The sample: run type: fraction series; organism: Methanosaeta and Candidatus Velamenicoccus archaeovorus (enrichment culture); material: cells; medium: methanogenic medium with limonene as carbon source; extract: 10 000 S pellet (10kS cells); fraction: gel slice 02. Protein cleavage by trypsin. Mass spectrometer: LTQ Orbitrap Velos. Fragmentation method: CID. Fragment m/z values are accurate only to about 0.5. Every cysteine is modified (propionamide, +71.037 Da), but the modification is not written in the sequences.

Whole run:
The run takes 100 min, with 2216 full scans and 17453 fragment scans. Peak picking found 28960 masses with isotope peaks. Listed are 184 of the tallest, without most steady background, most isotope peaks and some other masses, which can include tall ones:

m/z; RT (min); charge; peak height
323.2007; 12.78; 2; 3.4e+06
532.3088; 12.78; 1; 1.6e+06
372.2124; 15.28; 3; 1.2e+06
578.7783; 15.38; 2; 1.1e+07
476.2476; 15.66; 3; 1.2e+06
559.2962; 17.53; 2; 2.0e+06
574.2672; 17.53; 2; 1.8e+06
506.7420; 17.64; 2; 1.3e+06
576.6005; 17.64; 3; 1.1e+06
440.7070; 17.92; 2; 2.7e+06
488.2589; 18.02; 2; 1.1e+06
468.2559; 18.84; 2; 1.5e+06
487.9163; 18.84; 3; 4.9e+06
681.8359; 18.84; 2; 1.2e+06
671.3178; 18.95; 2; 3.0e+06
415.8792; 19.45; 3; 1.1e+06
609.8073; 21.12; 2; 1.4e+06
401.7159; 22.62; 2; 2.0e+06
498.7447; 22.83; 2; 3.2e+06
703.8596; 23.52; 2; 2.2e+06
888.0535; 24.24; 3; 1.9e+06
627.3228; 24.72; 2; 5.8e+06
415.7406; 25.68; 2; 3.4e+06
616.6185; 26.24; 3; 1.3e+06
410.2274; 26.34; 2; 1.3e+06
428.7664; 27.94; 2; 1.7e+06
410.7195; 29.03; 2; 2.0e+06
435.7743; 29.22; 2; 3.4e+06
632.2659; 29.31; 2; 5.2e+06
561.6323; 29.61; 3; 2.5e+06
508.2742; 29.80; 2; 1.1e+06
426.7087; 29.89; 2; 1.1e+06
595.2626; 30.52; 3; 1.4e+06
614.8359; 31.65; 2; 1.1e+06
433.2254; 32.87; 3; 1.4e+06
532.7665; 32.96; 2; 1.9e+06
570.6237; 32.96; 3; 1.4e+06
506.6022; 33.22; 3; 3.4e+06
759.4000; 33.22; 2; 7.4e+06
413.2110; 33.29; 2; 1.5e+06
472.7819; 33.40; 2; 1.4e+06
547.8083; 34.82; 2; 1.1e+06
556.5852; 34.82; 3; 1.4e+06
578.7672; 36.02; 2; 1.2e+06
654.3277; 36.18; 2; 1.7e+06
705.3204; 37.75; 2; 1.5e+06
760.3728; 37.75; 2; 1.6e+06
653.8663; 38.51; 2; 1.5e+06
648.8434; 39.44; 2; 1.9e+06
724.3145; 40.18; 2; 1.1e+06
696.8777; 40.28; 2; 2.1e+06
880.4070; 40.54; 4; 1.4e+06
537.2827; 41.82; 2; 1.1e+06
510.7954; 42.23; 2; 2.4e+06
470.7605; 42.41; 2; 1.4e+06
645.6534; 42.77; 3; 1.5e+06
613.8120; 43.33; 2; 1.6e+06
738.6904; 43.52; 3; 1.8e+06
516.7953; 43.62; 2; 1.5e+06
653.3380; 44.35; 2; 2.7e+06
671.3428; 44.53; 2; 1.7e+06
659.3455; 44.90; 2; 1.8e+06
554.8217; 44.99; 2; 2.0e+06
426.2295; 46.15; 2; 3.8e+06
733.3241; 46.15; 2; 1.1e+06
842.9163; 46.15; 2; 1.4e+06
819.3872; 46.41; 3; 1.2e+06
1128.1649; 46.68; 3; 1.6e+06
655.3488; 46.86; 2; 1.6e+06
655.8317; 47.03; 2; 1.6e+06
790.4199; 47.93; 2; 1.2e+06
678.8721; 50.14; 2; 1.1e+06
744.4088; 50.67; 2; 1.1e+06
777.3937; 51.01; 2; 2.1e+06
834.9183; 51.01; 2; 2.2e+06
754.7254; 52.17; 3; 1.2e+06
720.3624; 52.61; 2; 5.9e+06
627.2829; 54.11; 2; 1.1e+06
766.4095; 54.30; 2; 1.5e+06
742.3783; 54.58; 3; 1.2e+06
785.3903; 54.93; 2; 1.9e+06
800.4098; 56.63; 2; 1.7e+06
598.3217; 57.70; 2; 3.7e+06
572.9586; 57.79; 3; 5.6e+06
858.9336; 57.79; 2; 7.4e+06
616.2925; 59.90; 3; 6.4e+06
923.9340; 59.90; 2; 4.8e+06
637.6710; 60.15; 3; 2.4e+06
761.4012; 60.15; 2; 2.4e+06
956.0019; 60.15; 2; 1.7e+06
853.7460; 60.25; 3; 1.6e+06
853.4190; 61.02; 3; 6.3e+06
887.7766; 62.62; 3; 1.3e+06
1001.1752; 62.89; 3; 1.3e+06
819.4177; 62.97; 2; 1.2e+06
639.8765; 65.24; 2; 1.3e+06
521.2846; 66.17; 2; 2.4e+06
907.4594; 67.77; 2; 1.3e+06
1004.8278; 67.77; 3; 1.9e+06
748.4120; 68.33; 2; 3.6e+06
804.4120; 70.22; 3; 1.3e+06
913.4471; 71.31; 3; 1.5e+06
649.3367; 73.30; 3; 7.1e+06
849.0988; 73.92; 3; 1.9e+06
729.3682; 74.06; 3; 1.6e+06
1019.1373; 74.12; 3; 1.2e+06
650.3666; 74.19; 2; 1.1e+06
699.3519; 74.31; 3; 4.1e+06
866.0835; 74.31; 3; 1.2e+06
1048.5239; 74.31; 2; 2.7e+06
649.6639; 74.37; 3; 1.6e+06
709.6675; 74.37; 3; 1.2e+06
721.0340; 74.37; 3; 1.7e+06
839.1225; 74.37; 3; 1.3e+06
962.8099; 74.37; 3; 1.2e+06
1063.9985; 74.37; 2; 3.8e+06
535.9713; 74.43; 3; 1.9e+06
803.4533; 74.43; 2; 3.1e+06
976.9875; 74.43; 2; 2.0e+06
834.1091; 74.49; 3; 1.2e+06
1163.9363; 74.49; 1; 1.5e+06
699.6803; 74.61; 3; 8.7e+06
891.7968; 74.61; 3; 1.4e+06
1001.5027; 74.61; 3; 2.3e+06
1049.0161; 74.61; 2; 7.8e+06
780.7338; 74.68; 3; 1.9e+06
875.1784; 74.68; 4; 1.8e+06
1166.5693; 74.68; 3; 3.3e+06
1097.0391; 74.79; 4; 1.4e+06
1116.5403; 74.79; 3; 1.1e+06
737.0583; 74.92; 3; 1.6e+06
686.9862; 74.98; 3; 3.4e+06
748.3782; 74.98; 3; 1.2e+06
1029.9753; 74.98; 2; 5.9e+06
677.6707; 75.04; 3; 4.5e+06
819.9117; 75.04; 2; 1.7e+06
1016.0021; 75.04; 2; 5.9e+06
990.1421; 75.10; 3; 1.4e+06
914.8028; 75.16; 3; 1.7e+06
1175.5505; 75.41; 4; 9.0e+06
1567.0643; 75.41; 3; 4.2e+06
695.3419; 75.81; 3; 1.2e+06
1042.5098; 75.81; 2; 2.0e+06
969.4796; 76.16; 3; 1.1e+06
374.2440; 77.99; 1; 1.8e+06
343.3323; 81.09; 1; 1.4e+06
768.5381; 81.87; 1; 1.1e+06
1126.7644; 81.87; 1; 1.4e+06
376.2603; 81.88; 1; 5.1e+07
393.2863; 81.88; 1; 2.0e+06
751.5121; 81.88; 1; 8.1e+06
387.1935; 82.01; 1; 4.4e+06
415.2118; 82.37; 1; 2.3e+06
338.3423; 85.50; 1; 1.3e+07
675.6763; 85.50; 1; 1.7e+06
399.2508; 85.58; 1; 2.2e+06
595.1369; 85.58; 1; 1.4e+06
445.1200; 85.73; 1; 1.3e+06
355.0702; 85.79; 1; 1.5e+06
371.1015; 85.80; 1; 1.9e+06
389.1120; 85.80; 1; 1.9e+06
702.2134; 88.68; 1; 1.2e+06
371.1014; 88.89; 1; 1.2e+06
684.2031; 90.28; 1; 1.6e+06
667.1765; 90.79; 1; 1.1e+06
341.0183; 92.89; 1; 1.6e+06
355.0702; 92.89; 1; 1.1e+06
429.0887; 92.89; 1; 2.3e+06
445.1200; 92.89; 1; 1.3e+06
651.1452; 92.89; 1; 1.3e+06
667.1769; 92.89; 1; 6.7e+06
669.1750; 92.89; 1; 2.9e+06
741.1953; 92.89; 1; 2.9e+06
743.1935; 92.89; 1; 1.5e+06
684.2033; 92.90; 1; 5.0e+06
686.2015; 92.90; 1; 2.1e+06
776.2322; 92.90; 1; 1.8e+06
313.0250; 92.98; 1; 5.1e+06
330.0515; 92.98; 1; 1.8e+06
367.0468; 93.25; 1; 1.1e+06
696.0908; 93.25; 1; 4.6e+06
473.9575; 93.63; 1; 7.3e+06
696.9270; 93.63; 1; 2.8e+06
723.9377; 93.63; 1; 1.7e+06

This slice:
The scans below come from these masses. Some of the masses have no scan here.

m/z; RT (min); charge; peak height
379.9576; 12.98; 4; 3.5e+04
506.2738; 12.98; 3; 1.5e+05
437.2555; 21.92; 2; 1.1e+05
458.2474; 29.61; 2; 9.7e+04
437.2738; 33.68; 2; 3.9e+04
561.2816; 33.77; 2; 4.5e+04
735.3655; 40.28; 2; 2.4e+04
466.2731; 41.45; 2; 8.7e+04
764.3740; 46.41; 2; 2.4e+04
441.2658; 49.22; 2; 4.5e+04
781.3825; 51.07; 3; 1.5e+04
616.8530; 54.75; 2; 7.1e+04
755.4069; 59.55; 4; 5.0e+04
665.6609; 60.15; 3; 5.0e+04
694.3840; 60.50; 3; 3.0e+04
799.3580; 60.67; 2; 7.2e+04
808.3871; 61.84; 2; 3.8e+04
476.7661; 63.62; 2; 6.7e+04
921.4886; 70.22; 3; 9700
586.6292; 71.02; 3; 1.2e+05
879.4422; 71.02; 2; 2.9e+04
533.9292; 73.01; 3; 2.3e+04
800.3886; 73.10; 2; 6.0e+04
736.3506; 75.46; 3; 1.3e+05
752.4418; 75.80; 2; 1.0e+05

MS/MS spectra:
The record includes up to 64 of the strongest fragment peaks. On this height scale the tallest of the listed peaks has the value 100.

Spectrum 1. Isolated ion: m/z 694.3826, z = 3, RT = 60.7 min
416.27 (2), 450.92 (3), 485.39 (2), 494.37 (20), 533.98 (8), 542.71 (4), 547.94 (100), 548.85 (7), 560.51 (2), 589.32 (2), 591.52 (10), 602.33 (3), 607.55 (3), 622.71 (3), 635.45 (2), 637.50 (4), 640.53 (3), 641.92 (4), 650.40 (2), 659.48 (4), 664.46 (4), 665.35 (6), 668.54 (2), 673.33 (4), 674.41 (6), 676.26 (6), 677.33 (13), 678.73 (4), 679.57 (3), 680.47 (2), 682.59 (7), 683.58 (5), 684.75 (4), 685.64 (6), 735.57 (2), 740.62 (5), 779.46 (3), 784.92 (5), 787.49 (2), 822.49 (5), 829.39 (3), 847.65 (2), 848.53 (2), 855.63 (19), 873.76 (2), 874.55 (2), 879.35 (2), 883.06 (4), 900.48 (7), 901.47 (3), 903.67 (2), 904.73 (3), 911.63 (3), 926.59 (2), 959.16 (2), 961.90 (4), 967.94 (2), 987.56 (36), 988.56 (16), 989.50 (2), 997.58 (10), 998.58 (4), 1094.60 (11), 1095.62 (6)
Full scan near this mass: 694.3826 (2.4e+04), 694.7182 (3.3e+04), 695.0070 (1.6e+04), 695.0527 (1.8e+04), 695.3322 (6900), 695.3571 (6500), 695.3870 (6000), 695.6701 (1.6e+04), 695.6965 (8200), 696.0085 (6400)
Ions assigned:
ion	m/z
y4+	416.27
y6+ +AD	602.33
y8+ +NL	829.39
y10+ +PA	997.58
y11+ +P	1094.60
y11++	547.94
b7+	787.49
b9+ +LS	987.56
b9++	494.37
y12++ or b11++	591.52
b9+ 13C	988.56
y10+ 13C	998.58
y11+ 13C	1095.62
Putative peptide: GFRPSLELSPPANLADVGIK, 99%

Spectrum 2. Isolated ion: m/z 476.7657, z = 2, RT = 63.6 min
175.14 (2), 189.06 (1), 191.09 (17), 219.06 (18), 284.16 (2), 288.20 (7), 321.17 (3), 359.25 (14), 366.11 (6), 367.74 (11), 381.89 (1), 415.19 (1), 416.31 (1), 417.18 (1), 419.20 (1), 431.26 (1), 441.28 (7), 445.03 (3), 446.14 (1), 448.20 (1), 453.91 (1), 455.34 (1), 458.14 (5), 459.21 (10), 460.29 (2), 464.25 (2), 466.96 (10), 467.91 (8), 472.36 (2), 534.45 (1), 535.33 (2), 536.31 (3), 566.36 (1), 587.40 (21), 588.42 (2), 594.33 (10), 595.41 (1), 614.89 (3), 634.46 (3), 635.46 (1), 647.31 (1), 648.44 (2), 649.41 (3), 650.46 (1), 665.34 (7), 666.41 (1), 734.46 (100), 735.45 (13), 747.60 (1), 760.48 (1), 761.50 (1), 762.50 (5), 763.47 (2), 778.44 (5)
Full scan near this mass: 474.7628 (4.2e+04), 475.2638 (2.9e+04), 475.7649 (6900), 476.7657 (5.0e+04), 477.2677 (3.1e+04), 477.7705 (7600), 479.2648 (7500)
Ions assigned:
ion	m/z
y2+ +LR	288.20
y3+ +A	359.25
y4+ +L	472.36
y5+ +D	587.40
y6+ +F	734.46
y6++	367.74
y7++ +F	441.28
b2+ +AF	219.06
b3+ +F	366.11
b5+ +DL	594.33
b6+ +A	665.34
b7+ +L	778.44
a2+	191.09
y5+ 13C	588.42
b5+ 13C	595.41
b6+ 13C	666.41
y6+ 13C	735.45
Putative peptide: AFFDLALR, 99%

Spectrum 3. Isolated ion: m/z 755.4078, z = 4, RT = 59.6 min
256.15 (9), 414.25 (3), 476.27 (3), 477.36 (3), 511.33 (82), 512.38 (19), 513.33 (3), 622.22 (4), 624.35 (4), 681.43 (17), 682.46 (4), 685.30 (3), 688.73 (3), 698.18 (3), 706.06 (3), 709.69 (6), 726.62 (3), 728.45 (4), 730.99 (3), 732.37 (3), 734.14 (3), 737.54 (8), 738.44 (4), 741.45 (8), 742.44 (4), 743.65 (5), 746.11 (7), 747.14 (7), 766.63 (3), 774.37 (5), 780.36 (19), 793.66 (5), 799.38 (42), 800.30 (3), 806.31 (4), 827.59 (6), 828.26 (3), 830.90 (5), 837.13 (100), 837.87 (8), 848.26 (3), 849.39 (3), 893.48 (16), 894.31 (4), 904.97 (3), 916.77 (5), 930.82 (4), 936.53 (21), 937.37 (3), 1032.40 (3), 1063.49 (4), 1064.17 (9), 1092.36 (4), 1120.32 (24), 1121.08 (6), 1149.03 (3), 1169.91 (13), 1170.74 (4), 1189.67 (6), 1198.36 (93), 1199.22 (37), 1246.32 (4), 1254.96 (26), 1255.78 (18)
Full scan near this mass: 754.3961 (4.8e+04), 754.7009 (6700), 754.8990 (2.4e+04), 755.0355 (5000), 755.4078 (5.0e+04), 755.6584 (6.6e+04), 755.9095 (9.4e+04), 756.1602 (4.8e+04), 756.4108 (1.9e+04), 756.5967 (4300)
Ions assigned:
ion	m/z
y4+	414.25
y5+ +P	511.33
y5++	256.15
y6+ +I	624.35
y7+ +G	681.43
b21++	1169.91
b22++ +G	1198.36
b22+++	799.38
b23++ +I	1254.96
b23+++	837.13
a9+	936.53
b7+ or y8+	780.36
y9+ or b8+	893.48
y21++ or b20++	1120.32
y5+ 13C	512.38
y7+ 13C	682.46
Putative peptide: VLQGERPLANDNTELGRFDLVGIPAAPR, 99%

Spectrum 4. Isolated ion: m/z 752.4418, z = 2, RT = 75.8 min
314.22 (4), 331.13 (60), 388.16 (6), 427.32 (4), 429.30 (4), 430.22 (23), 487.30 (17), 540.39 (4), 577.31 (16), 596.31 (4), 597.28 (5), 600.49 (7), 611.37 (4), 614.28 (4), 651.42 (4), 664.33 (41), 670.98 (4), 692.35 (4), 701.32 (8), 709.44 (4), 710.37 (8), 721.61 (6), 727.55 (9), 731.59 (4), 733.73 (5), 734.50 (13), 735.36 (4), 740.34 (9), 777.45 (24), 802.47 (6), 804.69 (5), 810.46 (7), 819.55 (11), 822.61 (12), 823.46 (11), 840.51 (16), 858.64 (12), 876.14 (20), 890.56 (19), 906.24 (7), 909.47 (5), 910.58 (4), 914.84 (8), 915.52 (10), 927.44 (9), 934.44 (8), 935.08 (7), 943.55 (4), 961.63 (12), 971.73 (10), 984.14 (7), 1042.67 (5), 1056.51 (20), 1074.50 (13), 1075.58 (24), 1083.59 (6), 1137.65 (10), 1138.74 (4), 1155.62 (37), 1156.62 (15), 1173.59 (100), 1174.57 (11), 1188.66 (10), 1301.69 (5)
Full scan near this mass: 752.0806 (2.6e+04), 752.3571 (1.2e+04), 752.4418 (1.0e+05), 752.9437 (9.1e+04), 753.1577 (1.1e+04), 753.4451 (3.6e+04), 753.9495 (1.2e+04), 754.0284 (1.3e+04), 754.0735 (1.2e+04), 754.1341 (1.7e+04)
Ions assigned:
ion	m/z
y3+ +PSK	331.13
y4+ +V	430.22
y5+ +F	577.31
y6+ +S	664.33
y7+ +L	777.45
y8+ +L	890.56
y9+ +A	961.63
y10+ +N	1075.58
y11+ +L	1188.66
y12+ +L	1301.69
y12++	651.42
b4+	429.30
b6+ +NA	614.28
b8+ +LL	840.51
b9+ +S	927.44
b10+ +F	1074.50
b11+ +V	1173.59
y3-NH3+	314.22
y9-H2O+	943.55
b6-H2O+	596.31
b6-NH3+	597.28
b7-H2O+	709.44
b7-NH3+	710.37
b9-H2O+	909.47
b10-H2O+	1056.51
b11-H2O+	1155.62
b11+ 13C	1174.57
Putative peptide: TTLLNALLSFVPSK, 99%

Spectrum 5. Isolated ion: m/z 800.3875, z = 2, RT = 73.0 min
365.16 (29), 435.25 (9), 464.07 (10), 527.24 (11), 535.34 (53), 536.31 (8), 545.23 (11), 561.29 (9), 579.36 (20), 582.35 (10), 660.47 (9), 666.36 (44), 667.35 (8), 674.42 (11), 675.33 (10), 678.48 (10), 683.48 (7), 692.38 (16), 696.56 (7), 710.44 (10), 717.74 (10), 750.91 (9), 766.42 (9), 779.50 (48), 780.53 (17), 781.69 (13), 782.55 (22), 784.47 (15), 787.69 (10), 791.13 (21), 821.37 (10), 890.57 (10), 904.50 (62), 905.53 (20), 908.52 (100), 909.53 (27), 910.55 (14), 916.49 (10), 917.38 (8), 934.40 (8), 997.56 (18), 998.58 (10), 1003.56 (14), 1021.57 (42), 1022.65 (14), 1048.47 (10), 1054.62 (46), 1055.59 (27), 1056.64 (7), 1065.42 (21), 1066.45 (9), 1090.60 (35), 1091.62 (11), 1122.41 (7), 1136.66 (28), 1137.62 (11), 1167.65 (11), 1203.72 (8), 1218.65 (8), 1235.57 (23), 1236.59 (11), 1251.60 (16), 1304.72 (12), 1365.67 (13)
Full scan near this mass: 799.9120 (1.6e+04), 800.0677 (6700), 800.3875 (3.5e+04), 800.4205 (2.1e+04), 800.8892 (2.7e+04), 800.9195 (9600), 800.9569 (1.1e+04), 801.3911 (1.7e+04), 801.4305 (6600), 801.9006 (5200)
Ions assigned:
ion	m/z
y3+ +FAK	365.16
y5+ +GI	535.34
y6+ +M	666.36
y7+ +L	779.50
y8+ +E	908.52
y9+ +I	1021.57
y10+ +D	1136.66
y11+ +D	1251.60
y12+ +N	1365.67
y12++	683.48
b4+	464.07
b5+ +D	579.36
b6+ +I	692.38
b7+ +E	821.37
b8+ +L	934.40
b9+ +M	1065.42
b10+ +G	1122.41
b11+ +I	1235.57
y9-H2O+	1003.56
b5-H2O+	561.29
b8-H2O+	916.49
b9-NH3+	1048.47
b11-NH3+	1218.65
b6-H2O+ or y12-H2O++	674.42
y5+ 13C	536.31
y6+ 13C	667.35
y7+ 13C	780.53
y8+ 13C	909.53
y9+ 13C	1022.65
b9+ 13C	1066.45
y10+ 13C	1137.62
b11+ 13C	1236.59
Putative peptide: FSNDDIELMGIFAK, 99%

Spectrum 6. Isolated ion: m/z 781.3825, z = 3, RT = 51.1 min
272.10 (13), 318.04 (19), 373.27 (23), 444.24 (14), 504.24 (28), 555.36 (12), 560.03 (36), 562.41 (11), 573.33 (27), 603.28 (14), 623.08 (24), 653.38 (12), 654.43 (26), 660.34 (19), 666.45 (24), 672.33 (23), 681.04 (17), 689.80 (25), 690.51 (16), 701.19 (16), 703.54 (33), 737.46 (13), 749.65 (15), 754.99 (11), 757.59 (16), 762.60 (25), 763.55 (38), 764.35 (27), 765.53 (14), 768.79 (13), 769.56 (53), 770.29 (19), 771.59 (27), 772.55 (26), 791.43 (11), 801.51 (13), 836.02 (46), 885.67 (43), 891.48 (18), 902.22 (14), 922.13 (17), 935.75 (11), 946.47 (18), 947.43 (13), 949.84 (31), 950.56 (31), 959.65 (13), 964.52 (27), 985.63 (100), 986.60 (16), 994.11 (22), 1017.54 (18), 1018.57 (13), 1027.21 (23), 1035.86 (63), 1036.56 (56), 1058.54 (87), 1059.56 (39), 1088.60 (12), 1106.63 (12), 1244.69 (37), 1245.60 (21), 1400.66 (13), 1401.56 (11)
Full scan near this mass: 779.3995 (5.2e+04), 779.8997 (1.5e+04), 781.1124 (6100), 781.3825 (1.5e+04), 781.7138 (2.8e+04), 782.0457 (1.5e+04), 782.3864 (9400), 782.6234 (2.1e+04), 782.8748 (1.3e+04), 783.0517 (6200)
Ions assigned:
ion	m/z
y2+ +PR	272.10
y3+ +T	373.27
y4+ +A	444.24
y5+ +E	573.33
y6+ +V	672.33
y7+ +E	801.51
y8+ +Y	964.52
y10+ +AA	1106.63
b6+	653.38
b10++	562.41
b13++ +LAA	689.80
b14++ +Y	771.59
b15++ +E	836.02
b16++ +V	885.67
b17++ +E	949.84
b18++ +A	985.63
y5-H2O+	555.36
y8-H2O+	946.47
y9-H2O+	1017.54
b13-H2O++	681.04
b14-H2O++	762.60
b19-H2O++	1027.21
b12++ or y6-H2O+	654.43
b19++ or y9+	1035.86
y8-H2O+ 13C	947.43
y9-H2O+ 13C	1018.57
Putative peptide: TDHEAVVQQDLAAYEVEATPR, 99%

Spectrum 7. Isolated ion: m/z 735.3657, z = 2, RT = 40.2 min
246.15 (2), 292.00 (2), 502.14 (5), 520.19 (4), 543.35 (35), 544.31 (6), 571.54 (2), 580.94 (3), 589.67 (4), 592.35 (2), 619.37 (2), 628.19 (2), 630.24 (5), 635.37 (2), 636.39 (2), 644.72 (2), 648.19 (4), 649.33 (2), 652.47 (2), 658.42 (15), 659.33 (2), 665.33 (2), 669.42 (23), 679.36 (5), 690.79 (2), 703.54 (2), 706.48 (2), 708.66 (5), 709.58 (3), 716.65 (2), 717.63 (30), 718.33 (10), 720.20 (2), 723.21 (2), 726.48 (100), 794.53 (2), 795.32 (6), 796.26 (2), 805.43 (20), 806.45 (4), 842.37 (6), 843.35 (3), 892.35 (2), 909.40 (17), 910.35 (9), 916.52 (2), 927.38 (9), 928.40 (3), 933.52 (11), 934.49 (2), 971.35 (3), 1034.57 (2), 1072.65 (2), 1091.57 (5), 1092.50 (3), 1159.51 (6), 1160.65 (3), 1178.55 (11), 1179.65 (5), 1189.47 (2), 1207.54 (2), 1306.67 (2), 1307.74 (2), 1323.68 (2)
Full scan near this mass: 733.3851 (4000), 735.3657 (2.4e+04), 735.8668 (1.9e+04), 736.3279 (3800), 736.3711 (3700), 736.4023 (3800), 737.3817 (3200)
Ions assigned:
ion	m/z
y2+ +VK	246.15
y5+ +PSI	543.35
y6+ +D	658.42
y7+ +F	805.43
y8+ +Q	933.52
y9+ +T	1034.57
y10+ +G	1091.57
y11+ +S	1178.55
b2+ +QY	292.00
b6+	665.33
b8+ +FD	927.38
b5-NH3+	520.19
b6-NH3+	648.19
b7-NH3+	795.32
b8-H2O+	909.40
b11-NH3+	1207.54
b12-NH3+	1306.67
p-H2O++	726.48
y5+ 13C	544.31
b6-NH3+ 13C	649.33
y6+ 13C	659.33
b7-NH3+ 13C	796.26
y7+ 13C	806.45
b8+ 13C	928.40
y8+ 13C	934.49
y10+ 13C	1092.50
y11+ 13C	1179.65
b12-NH3+ 13C	1307.74
Putative peptide: QYSGTQFDPSIVK, 99%

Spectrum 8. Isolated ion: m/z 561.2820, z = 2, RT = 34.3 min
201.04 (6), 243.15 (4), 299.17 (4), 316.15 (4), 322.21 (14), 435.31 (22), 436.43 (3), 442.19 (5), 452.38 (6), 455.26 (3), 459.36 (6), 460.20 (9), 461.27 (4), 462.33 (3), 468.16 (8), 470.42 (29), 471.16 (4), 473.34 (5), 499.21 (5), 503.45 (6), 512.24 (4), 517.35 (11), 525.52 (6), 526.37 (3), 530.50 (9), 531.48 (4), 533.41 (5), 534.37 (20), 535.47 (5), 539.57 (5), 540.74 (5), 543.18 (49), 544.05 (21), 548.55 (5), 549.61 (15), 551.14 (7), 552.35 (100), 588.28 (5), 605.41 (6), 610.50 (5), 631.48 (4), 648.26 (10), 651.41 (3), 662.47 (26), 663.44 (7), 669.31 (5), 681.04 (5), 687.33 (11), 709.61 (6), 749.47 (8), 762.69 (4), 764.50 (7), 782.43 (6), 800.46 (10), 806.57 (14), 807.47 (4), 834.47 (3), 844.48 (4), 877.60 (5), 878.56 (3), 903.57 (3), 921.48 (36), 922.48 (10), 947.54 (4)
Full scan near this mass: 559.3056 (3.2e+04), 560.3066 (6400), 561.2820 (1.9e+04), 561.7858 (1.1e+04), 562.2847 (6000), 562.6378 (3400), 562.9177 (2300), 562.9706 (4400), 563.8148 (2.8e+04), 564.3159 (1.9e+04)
Ions assigned:
ion	m/z
y2+ +FR	322.21
y3+ +I	435.31
y4+ +V	534.37
y5+ +A	605.41
y6+ +G	662.47
y7+ +S	749.47
y8+ +G	806.57
y9+ +D	921.48
b2+ +AE	201.04
b3+ +D	316.15
b5+ +GS	460.20
b7+ +GA	588.28
b8+ +V	687.33
b9+ +I	800.46
b10+ +F	947.54
y9-H2O+	903.57
b5-H2O+	442.19
b6-H2O+	499.21
b8-H2O+	669.31
b9-H2O+	782.43
y4-NH3+ or b6+	517.35
p-H2O++	552.35
y3+ 13C	436.43
y4+ 13C	535.47
y6+ 13C	663.44
y8+ 13C	807.47
y9+ 13C	922.48
Putative peptide: AEDGSGAVIFR, 99%

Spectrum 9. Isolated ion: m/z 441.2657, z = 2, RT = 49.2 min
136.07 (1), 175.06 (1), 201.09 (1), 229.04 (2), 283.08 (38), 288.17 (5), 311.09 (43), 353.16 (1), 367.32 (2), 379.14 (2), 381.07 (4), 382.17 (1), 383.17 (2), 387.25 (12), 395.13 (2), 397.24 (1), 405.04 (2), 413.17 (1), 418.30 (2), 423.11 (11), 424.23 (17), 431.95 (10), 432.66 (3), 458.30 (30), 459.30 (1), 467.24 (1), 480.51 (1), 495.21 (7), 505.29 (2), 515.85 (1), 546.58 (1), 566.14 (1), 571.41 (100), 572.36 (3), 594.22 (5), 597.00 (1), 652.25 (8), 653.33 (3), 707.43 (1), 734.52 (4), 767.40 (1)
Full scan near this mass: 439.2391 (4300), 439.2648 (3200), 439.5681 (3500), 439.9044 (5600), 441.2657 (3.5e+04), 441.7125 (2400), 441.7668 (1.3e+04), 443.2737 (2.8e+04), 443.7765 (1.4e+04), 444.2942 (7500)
Ions assigned:
ion	m/z
y2+ +IR	288.17
y3+ +V	387.25
y4+ +A	458.30
y5+ +L	571.41
y6+ +Y	734.52
b2+ +FY	311.09
b3+ +L	424.23
b4+ +A	495.21
b5+ +V	594.22
b6+ +I	707.43
a2+	283.08
p-H2O++	431.95
y4+ 13C	459.30
y5+ 13C	572.36
Putative peptide: FYLAVIR, 99%

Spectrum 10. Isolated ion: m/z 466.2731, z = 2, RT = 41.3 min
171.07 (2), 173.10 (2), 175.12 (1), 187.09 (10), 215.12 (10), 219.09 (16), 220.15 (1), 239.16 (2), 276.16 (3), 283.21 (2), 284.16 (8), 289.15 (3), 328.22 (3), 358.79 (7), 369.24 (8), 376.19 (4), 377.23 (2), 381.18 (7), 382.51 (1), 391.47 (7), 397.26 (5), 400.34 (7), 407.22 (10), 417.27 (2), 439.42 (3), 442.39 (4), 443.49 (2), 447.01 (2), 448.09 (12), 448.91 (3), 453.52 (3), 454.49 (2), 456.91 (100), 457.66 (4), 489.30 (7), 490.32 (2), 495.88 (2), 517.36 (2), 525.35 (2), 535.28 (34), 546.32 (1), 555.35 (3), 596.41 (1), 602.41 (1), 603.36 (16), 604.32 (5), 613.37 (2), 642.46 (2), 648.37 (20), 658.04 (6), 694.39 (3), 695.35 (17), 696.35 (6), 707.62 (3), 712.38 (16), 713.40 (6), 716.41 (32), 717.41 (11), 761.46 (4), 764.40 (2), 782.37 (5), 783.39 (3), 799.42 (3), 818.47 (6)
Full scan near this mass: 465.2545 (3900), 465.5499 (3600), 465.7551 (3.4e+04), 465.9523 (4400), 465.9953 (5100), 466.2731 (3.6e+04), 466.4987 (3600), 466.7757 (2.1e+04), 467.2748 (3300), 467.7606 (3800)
Ions assigned:
ion	m/z
y1+ +R	175.12
y2+ +T	276.16
y3+ +M	407.22
y4+ +Q	535.28
y5+ +I	648.37
y6+ +L	761.46
y7+ +G	818.47
b3+ +LGL	284.16
b4+ +I	397.26
b5+ +Q	525.35
p-H2O++	456.91
Putative peptide: LGLIQMTR, 99%

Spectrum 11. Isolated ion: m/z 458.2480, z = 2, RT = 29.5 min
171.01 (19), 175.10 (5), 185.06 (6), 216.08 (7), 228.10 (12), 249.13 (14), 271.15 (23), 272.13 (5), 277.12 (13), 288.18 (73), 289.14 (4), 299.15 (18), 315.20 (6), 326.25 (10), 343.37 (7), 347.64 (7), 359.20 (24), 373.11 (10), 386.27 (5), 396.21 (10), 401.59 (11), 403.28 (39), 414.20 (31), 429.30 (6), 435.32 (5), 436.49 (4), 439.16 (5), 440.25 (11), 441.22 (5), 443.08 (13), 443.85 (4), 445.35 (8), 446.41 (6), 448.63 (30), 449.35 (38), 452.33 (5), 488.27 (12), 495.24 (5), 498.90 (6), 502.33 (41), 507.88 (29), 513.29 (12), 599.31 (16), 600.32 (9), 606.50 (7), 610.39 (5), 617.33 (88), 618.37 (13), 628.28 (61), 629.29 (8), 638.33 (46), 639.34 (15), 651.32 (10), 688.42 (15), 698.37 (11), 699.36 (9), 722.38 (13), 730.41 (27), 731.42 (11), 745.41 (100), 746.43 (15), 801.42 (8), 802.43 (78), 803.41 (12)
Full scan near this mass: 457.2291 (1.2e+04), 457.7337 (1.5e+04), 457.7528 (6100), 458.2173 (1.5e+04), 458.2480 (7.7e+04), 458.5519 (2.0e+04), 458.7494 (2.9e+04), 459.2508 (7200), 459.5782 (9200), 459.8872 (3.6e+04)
Ions assigned:
ion	m/z
y1+ +R	175.10
y2+ +L	288.18
y3+ +D	403.28
y4+ +V	502.33
y5+ +D	617.33
y6+ +A	688.42
y7+ +G	745.41
y8+ +G	802.43
b2+ +LG	171.01
b3+ +G	228.10
b4+ +A	299.15
b5+ +D	414.20
b6+ +V	513.29
b7+ +D	628.28
y5-H2O+	599.31
b5-H2O+	396.21
b6-H2O+	495.24
b7-H2O+	610.39
y2-NH3+ or a4+	271.15
p-H2O++	449.35
y5+ 13C	618.37
b7+ 13C	629.29
y7+ 13C	746.43
y8+ 13C	803.41
Putative peptide: LGGADVDLR, 99%

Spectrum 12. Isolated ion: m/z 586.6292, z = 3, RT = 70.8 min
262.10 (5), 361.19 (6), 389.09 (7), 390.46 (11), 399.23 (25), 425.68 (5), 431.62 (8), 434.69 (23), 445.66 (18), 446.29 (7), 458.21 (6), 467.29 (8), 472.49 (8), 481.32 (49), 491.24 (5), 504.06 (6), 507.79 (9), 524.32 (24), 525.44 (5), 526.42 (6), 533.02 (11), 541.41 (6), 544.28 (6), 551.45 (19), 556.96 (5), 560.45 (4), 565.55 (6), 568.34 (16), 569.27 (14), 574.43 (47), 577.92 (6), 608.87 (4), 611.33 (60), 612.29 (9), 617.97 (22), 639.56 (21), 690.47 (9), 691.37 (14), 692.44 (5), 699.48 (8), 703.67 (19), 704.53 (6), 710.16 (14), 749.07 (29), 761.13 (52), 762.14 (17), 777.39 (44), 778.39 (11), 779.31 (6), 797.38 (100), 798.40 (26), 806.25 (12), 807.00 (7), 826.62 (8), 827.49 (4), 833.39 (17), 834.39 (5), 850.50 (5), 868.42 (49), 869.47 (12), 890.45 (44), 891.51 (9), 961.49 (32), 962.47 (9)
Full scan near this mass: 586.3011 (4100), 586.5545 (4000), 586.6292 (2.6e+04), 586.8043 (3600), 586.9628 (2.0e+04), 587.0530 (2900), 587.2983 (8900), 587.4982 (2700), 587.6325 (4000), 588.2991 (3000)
Ions assigned:
ion	m/z
y2+ +DK	262.10
y3+ +V	361.19
y4+ +Y	524.32
y5+ +S	611.33
y6+ +W	797.38
y6++	399.23
y7+ +A	868.42
y7++	434.69
y8++ +L	491.24
b7+	777.39
b7++	389.09
b8+ +L	890.45
b8++	445.66
b9+ +A	961.49
b9++	481.32
b10++ +W	574.43
b11++ +S	617.97
b12++ +Y	699.48
b13++ +V	749.07
y7-H2O++	425.68
b9-H2O++	472.49
b11-H2O++	608.87
b12-H2O++	690.47
b14++ or y14-H2O++	806.25
y4+ 13C	525.44
y5+ 13C	612.29
b7+ 13C	778.39
y6+ 13C	798.40
y7+ 13C	869.47
b8+ 13C	891.51
b9+ 13C	962.47
Putative peptide: KFDLSDALAWSYVDK, 99%

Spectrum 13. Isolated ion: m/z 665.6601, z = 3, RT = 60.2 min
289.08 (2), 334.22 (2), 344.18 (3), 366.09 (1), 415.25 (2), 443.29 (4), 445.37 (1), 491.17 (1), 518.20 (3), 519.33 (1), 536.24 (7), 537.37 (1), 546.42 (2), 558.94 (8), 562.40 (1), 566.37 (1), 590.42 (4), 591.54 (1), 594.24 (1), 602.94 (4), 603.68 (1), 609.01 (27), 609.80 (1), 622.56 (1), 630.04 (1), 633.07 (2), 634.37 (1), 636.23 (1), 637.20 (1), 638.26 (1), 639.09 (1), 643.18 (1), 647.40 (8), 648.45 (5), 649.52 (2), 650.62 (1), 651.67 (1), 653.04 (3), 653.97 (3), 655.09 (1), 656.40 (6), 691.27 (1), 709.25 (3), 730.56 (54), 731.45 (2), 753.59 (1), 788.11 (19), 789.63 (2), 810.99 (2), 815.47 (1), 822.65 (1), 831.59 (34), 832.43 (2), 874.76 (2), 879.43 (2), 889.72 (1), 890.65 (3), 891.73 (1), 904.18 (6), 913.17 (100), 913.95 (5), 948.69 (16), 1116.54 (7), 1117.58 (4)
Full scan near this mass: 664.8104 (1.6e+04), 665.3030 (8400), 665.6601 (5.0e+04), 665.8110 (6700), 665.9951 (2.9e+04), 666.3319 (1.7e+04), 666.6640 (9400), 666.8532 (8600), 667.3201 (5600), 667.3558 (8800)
Ions assigned:
ion	m/z
y5+	656.40
y9+	1116.54
y9++	558.94
y12++ +PFV	730.56
y13++ +D	788.11
y14++ +S	831.59
y15++ +Y	913.17
y16++ +A	948.69
b5+	536.24
b5-H2O+	518.20
b5+ 13C	537.37
y9+ 13C	1117.58
Putative peptide: VAYSDPFVPSFEHMQLK, 99%

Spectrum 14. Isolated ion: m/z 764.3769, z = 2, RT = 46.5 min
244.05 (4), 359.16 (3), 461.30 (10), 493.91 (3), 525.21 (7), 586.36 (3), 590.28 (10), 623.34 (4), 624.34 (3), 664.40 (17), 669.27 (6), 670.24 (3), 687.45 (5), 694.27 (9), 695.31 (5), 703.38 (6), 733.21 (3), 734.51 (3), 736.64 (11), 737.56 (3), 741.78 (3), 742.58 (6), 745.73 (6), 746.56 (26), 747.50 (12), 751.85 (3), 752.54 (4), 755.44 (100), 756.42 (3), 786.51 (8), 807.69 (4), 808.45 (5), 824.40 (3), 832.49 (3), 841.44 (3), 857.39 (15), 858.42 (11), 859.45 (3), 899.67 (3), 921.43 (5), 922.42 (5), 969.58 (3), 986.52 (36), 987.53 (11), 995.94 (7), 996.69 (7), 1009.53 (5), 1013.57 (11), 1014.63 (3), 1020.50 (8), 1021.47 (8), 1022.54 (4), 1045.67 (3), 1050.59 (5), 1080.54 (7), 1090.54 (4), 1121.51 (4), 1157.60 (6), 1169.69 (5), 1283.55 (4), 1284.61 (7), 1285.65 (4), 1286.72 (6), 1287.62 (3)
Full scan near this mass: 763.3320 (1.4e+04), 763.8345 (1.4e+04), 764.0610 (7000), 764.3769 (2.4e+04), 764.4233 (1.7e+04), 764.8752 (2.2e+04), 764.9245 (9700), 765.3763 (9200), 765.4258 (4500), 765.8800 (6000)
Ions assigned:
ion	m/z
y4+	461.30
y5+ +E	590.28
y6+ +L	703.38
y8+ +PW	986.52
y8++	493.91
y10+ +GN	1157.60
y11+ +E	1286.72
y8-NH3+	969.58
b5-NH3+	525.21
b7-NH3+	808.45
b8-NH3+	921.43
b9-NH3+	1050.59
b10-NH3+	1121.51
p-H2O++	755.44
y8+ 13C	987.53
y11+ 13C	1287.62
Putative peptide: QLEGNPWLEAENK, 99%

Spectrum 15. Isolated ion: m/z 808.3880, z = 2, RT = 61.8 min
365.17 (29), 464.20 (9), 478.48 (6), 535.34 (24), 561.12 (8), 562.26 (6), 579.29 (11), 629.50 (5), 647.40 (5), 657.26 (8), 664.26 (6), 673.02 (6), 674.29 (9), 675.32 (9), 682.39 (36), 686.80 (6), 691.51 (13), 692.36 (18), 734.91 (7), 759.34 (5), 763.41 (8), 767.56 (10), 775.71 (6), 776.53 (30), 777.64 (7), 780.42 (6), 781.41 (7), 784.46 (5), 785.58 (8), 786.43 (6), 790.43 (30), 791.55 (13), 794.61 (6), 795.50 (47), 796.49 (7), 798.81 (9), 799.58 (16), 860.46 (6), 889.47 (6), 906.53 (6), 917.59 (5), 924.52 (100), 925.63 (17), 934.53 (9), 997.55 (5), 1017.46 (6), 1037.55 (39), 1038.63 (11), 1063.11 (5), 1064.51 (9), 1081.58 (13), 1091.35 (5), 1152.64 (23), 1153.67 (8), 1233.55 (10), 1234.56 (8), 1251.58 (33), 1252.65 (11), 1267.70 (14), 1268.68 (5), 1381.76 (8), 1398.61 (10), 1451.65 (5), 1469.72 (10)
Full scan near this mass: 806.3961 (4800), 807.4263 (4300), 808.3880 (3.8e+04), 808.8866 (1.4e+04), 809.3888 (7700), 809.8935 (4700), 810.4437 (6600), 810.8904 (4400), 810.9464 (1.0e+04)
Relative to scan 5, the neutral mass is about 16.00 Da heavier. The peaks in common include scan 5's b4+, b5+, b6+, b8+, y3+ and y5+. Moved by the same mass: that scan's b9+ to 1081.58, b11+ to 1251.58, y6+ to 682.39, y7+ to 795.50, y8+ to 924.52.
Ions assigned:
ion	m/z
y3+ +FAK	365.17
y4+ +I	478.48
y5+ +G	535.34
y6+ +M[+15.9949]	682.39
y7+ +L	795.50
y8+ +E	924.52
y9+ +I	1037.55
y10+ +D	1152.64
y11+ +D	1267.70
y12+ +N	1381.76
y12++	691.51
y13++ +S	734.91
b4+	464.20
b5+ +D	579.29
b6+ +I	692.36
b8+ +EL	934.53
b9+ +M[+15.9949]	1081.58
b11+ +GI	1251.58
b12+ +F	1398.61
b13+ +A	1469.72
b5-H2O+	561.12
b6-H2O+	674.29
b9-NH3+	1064.51
b11-H2O+	1233.55
p-H2O++	799.58
y7+ 13C	796.49
y8+ 13C	925.63
y9+ 13C	1038.63
y10+ 13C	1153.67
b11+ 13C	1252.65
y11+ 13C	1268.68
Putative peptide: FSNDDIELM[+15.9949]GIFAK, 99%

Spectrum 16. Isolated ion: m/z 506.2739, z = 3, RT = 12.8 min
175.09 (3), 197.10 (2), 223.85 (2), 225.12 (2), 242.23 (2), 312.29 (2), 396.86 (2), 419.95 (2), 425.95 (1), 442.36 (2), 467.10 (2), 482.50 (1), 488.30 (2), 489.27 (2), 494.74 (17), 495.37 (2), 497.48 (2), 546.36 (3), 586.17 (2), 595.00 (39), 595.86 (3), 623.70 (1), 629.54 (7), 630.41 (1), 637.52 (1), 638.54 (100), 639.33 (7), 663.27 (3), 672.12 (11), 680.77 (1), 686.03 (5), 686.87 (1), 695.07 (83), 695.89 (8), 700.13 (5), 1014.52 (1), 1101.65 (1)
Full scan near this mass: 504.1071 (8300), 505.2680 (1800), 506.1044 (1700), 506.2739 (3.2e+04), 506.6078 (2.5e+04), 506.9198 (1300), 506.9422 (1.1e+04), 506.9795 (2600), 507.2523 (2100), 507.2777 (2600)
Ions assigned:
ion	m/z
y1+ +R	175.09
y10++	546.36
y11++ +P	595.00
y12++ +S	638.54
y13++ +L	695.07
b2+ +KL	242.23
b5+ +SPA	497.48
b13++	672.12
y12-H2O++	629.54
y13-H2O++	686.03
b2-NH3+	225.12
b3-NH3+	312.29
Putative peptide: KLSPAGTSTVERDR, 99%

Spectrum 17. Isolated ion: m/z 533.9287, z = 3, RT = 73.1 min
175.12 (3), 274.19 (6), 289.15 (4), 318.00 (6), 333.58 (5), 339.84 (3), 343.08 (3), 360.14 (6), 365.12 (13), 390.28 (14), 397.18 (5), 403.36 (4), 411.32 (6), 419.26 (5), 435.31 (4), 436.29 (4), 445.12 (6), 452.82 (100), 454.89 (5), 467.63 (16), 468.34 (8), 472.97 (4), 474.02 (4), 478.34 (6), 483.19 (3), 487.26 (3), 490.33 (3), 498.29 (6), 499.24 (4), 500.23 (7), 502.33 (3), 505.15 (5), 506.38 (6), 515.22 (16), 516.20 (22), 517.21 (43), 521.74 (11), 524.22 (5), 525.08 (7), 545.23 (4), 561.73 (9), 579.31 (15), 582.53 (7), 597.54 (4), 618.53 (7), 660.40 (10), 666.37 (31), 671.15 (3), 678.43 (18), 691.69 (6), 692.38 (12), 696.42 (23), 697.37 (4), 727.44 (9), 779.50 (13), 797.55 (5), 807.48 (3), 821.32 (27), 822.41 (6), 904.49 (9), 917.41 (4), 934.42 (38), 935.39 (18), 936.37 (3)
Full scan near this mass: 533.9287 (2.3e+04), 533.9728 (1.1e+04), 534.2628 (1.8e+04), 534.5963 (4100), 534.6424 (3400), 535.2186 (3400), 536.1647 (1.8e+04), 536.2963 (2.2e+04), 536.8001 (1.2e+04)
Same neutral mass as scan 5, at another charge and at about the same time. The peaks in common include scan 5's b5+, b6+, b7+, b8+, y3+, y6+ and y7+.
Ions assigned:
ion	m/z
y3+ +FAK	365.12
y4+ +I	478.34
y6+ +MG	666.37
y7+ +L	779.50
y7++	390.28
y8++ +E	454.89
b5+	579.31
b6+ +I	692.38
b7+ +E	821.32
b7++	411.32
b8+ +L	934.42
b8++	467.63
b10++ +MG	561.73
y5-H2O+	517.21
b8-NH3+	917.41
b7+ 13C	822.41
b8+ 13C	935.39
Putative peptide: FSNDDIELMGIFAK, 90%

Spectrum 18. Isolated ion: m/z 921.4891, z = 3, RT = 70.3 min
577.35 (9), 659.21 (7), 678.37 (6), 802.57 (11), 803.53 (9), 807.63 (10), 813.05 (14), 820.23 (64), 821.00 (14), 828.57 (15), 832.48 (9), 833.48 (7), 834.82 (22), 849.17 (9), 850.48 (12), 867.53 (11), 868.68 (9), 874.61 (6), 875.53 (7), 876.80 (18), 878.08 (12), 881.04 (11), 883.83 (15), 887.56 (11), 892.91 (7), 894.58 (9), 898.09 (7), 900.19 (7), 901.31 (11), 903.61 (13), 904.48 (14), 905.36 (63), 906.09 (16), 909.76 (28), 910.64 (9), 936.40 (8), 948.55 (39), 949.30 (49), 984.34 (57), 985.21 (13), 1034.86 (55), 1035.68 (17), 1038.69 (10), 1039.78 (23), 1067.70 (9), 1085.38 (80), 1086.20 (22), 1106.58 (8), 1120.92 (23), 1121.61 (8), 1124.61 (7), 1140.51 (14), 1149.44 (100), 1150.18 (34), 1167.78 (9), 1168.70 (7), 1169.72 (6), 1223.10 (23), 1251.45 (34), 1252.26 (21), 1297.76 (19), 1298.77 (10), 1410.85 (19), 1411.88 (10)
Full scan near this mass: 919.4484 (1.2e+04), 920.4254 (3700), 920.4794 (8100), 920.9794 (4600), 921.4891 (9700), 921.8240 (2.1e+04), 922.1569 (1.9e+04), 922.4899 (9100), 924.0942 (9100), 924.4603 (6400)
Ions assigned:
ion	m/z
y7+	802.57
y16++	820.23
y17++ +L	876.80
y18++ +G	905.36
y19++ +S	948.55
y20++ +A	984.34
y21++ +T	1034.86
y22++ +T	1085.38
y23++ +A	1120.92
y24++ +G	1149.44
y25++ +F	1223.10
y26++ +G	1251.45
b10-H2O+	936.40
b12-H2O+	1106.58
b9+ or y17-H2O++	867.53
Putative peptide: NFGFGATTASGLPGEVGGVLKPVSVWSK, 90%

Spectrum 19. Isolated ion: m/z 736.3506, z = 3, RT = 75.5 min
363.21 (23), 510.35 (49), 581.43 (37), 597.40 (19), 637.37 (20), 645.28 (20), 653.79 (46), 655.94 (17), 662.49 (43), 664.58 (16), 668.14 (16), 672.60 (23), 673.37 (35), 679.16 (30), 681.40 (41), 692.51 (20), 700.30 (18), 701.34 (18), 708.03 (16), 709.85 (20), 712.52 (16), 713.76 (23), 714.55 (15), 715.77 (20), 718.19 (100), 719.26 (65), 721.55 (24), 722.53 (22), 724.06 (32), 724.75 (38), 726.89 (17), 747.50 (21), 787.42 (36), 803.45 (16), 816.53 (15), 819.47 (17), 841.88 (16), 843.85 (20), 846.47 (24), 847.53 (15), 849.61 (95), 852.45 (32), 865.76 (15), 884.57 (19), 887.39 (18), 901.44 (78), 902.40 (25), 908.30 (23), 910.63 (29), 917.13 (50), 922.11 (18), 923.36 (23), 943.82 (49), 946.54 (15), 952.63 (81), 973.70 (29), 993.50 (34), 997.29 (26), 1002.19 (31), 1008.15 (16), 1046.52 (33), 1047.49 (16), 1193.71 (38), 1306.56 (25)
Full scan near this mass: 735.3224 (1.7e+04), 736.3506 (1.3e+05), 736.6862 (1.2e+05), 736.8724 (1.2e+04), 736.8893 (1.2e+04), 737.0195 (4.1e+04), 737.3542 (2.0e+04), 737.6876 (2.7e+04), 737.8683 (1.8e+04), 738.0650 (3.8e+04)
Ions assigned:
ion	m/z
y3+ +TSR	363.21
y4+ +F	510.35
y5+ +Y	673.37
y6+ +N	787.42
y7+ +N	901.44
y9++ +FL	581.43
y11++ +AE	681.40
y14++ +DQV	852.45
y15++ +E	917.13
y16++ +A	952.63
y17++ +V	1002.19
b7+	747.50
b8+ +V	846.47
b10+ +AE	1046.52
b11+ +F	1193.71
b11++	597.40
b12+ +L	1306.56
b12++	653.79
b15++ +NNY	849.61
b17++ +FT	973.70
b18-H2O++	1008.15
b8+ 13C	847.53
y7+ 13C	902.40
b10+ 13C	1047.49
Putative peptide: GFVAEDQVAEFLNNYFTSR, 99%

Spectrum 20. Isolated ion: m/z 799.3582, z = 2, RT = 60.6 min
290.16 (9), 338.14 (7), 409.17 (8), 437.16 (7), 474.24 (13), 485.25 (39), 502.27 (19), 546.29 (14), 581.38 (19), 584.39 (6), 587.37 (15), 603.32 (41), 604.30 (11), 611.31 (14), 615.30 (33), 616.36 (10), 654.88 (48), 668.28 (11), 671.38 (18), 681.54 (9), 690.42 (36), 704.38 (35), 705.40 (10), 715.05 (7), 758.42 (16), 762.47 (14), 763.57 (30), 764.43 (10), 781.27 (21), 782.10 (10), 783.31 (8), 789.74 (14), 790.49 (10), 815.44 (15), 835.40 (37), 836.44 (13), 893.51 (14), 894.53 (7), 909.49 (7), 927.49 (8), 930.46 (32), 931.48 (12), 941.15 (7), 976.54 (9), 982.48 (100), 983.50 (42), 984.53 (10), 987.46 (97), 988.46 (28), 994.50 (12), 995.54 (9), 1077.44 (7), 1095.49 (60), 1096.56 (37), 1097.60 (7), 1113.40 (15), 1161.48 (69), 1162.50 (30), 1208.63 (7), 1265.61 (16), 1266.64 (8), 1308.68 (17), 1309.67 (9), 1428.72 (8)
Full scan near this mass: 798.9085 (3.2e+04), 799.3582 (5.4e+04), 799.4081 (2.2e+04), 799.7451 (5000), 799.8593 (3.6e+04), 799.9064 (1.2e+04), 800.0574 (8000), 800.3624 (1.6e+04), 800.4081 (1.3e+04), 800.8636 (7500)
Ions assigned:
ion	m/z
y2+ +YR	338.14
y3+ +F	485.25
y4+ +V	584.39
y5+ +S	671.38
y6+ +S	758.42
y7+ +G	815.44
y8+ +N[+0.9840]	930.46
y9+ +G	987.46
y10+ +C	1161.48
y10++	581.38
y11+ +F	1308.68
y11++	654.88
y12++ +A	690.42
b3+ +AFA	290.16
b4+ +F	437.16
b5+ +C	611.31
b6+ +G	668.28
b9+ +N[+0.9840]GS	927.49
b11+ +SV	1113.40
b9-H2O+	909.49
b11-H2O+	1095.49
a4+	409.17
p-H2O++	790.49
y8+ 13C	931.48
y9+ 13C	988.46
b11-H2O+ 13C	1096.56
y10+ 13C	1162.50
y11+ 13C	1309.67
Putative peptide: AFAFCGN[+0.9840]GSSVFYR, 99%

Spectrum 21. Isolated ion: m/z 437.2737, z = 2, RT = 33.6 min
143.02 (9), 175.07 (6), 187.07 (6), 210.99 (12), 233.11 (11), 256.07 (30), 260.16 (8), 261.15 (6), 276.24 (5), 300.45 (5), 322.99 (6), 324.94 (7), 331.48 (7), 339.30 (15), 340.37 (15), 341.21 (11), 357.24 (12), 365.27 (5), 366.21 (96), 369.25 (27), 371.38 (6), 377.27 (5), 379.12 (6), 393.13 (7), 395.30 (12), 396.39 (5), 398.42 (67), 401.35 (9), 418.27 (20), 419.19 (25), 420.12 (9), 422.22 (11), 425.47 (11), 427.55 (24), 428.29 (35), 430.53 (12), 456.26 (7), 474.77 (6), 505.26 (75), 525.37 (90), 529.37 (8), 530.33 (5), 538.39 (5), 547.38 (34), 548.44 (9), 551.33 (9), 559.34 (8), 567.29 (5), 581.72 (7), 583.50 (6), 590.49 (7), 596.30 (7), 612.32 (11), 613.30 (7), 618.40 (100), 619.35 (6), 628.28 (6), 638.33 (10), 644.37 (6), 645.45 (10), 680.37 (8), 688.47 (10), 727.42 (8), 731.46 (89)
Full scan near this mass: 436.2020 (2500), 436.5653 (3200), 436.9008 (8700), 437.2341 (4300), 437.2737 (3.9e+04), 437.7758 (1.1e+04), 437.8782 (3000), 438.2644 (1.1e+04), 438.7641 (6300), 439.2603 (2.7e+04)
Ions assigned:
ion	m/z
y4+	418.27
y5+ +S	505.26
y6+ +L	618.40
y7+ +I	731.46
y7++	366.21
b2+ +AA	143.02
b3+ +I	256.07
b4+ +L	369.25
b5+ +S	456.26
b8+ +SLA	727.42
b6-H2O+	525.37
b7-H2O+	638.33
p-H2O++	428.29
y6+ 13C	619.35
Putative peptide: AAILSSLAK, 99%

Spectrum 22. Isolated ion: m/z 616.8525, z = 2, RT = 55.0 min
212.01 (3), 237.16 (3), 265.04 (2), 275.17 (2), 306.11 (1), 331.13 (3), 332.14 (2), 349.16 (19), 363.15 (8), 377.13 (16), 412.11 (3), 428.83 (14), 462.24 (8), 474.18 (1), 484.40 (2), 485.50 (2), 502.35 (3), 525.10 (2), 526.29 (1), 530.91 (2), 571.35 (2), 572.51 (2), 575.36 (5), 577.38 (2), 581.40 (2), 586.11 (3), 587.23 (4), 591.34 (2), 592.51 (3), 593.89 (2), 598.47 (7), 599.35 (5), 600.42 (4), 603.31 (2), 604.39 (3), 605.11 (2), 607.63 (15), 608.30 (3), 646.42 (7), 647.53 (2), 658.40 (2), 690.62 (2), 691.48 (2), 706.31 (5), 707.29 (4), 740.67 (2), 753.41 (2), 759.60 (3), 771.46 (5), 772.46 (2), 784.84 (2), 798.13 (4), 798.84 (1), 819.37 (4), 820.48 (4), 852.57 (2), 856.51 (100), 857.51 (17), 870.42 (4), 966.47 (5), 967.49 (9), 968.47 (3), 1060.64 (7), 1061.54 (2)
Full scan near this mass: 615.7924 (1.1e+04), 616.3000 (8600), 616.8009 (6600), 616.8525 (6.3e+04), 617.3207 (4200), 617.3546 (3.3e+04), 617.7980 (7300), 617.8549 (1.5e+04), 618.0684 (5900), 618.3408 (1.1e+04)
Ions assigned:
ion	m/z
y3+ +STR	363.15
y4+ +V	462.24
y5+ +L	575.36
y6+ +A	646.42
y8+ +PI	856.51
y8++	428.83
y9++ +F	502.35
y10+ +G	1060.64
y10++	530.91
y11++ +T	581.40
b4+	377.13
b6+ +PI	587.23
b8+ +AL	771.46
b9+ +V	870.42
b3-H2O+	212.01
b8-H2O+	753.41
a4+	349.16
p-H2O++	607.63
y6+ 13C	647.53
b8+ 13C	772.46
y8+ 13C	857.51
y10+ 13C	1061.54
Putative peptide: ATGFPIALVSTR, 99%

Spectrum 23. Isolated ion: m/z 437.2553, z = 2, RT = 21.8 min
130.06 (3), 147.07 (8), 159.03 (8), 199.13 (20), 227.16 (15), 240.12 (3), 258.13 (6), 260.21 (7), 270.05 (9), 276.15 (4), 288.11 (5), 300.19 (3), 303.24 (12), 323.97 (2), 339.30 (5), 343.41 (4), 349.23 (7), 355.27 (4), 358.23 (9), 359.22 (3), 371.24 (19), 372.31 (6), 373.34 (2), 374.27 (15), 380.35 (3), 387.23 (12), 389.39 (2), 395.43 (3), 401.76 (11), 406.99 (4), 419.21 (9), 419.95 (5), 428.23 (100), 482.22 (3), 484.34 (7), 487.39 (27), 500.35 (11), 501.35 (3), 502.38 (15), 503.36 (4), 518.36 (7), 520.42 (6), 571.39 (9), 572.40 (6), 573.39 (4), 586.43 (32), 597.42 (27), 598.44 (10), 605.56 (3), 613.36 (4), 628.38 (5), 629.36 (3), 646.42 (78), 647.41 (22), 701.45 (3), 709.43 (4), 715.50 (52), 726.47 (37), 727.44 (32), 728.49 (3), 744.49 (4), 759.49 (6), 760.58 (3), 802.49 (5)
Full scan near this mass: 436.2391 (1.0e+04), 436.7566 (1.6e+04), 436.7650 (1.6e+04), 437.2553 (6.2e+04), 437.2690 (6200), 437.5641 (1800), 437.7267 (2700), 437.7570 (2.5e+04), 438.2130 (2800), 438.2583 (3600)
Ions assigned:
ion	m/z
y1+ +K	147.07
y3+ +GV	303.24
y4+ +A	374.27
y5+ +L	487.39
y6+ +V	586.43
y7+ +E	715.50
y7++	358.23
y8+ +S	802.49
y8++	401.76
b2+ +AS	159.03
b3+ +E	288.11
b4+ +V	387.23
b5+ +L	500.35
b6+ +A	571.39
b7+ +G	628.38
b3-H2O+	270.05
b5-H2O+	482.22
b8-H2O+	709.43
a3+	260.21
p-H2O++	428.23
b5+ 13C	501.35
Putative peptide: ASEVLAGVK, 99%

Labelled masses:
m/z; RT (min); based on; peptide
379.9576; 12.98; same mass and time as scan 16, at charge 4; KLSPAGTSTVERDR
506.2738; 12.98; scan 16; KLSPAGTSTVERDR
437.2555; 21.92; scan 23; ASEVLAGVK
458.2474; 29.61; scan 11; LGGADVDLR
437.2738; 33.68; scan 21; AAILSSLAK
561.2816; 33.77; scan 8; AEDGSGAVIFR
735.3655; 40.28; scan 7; QYSGTQFDPSIVK
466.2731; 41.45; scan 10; LGLIQMTR
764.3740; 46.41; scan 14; QLEGNPWLEAENK
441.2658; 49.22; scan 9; FYLAVIR
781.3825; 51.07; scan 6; TDHEAVVQQDLAAYEVEATPR
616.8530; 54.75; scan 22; ATGFPIALVSTR
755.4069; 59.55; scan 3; VLQGERPLANDNTELGRFDLVGIPAAPR
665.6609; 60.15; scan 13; VAYSDPFVPSFEHMQLK
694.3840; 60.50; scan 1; GFRPSLELSPPANLADVGIK
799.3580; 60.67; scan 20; AFAFCGN[+0.9840]GSSVFYR
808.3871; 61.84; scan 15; FSNDDIELM[+15.9949]GIFAK
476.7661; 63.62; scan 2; AFFDLALR
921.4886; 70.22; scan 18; NFGFGATTASGLPGEVGGVLKPVSVWSK
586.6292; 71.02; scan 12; KFDLSDALAWSYVDK
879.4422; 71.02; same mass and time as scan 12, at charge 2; KFDLSDALAWSYVDK
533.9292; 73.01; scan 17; FSNDDIELMGIFAK
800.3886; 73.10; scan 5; FSNDDIELMGIFAK
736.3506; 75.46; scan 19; GFVAEDQVAEFLNNYFTSR
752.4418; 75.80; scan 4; TTLLNALLSFVPSK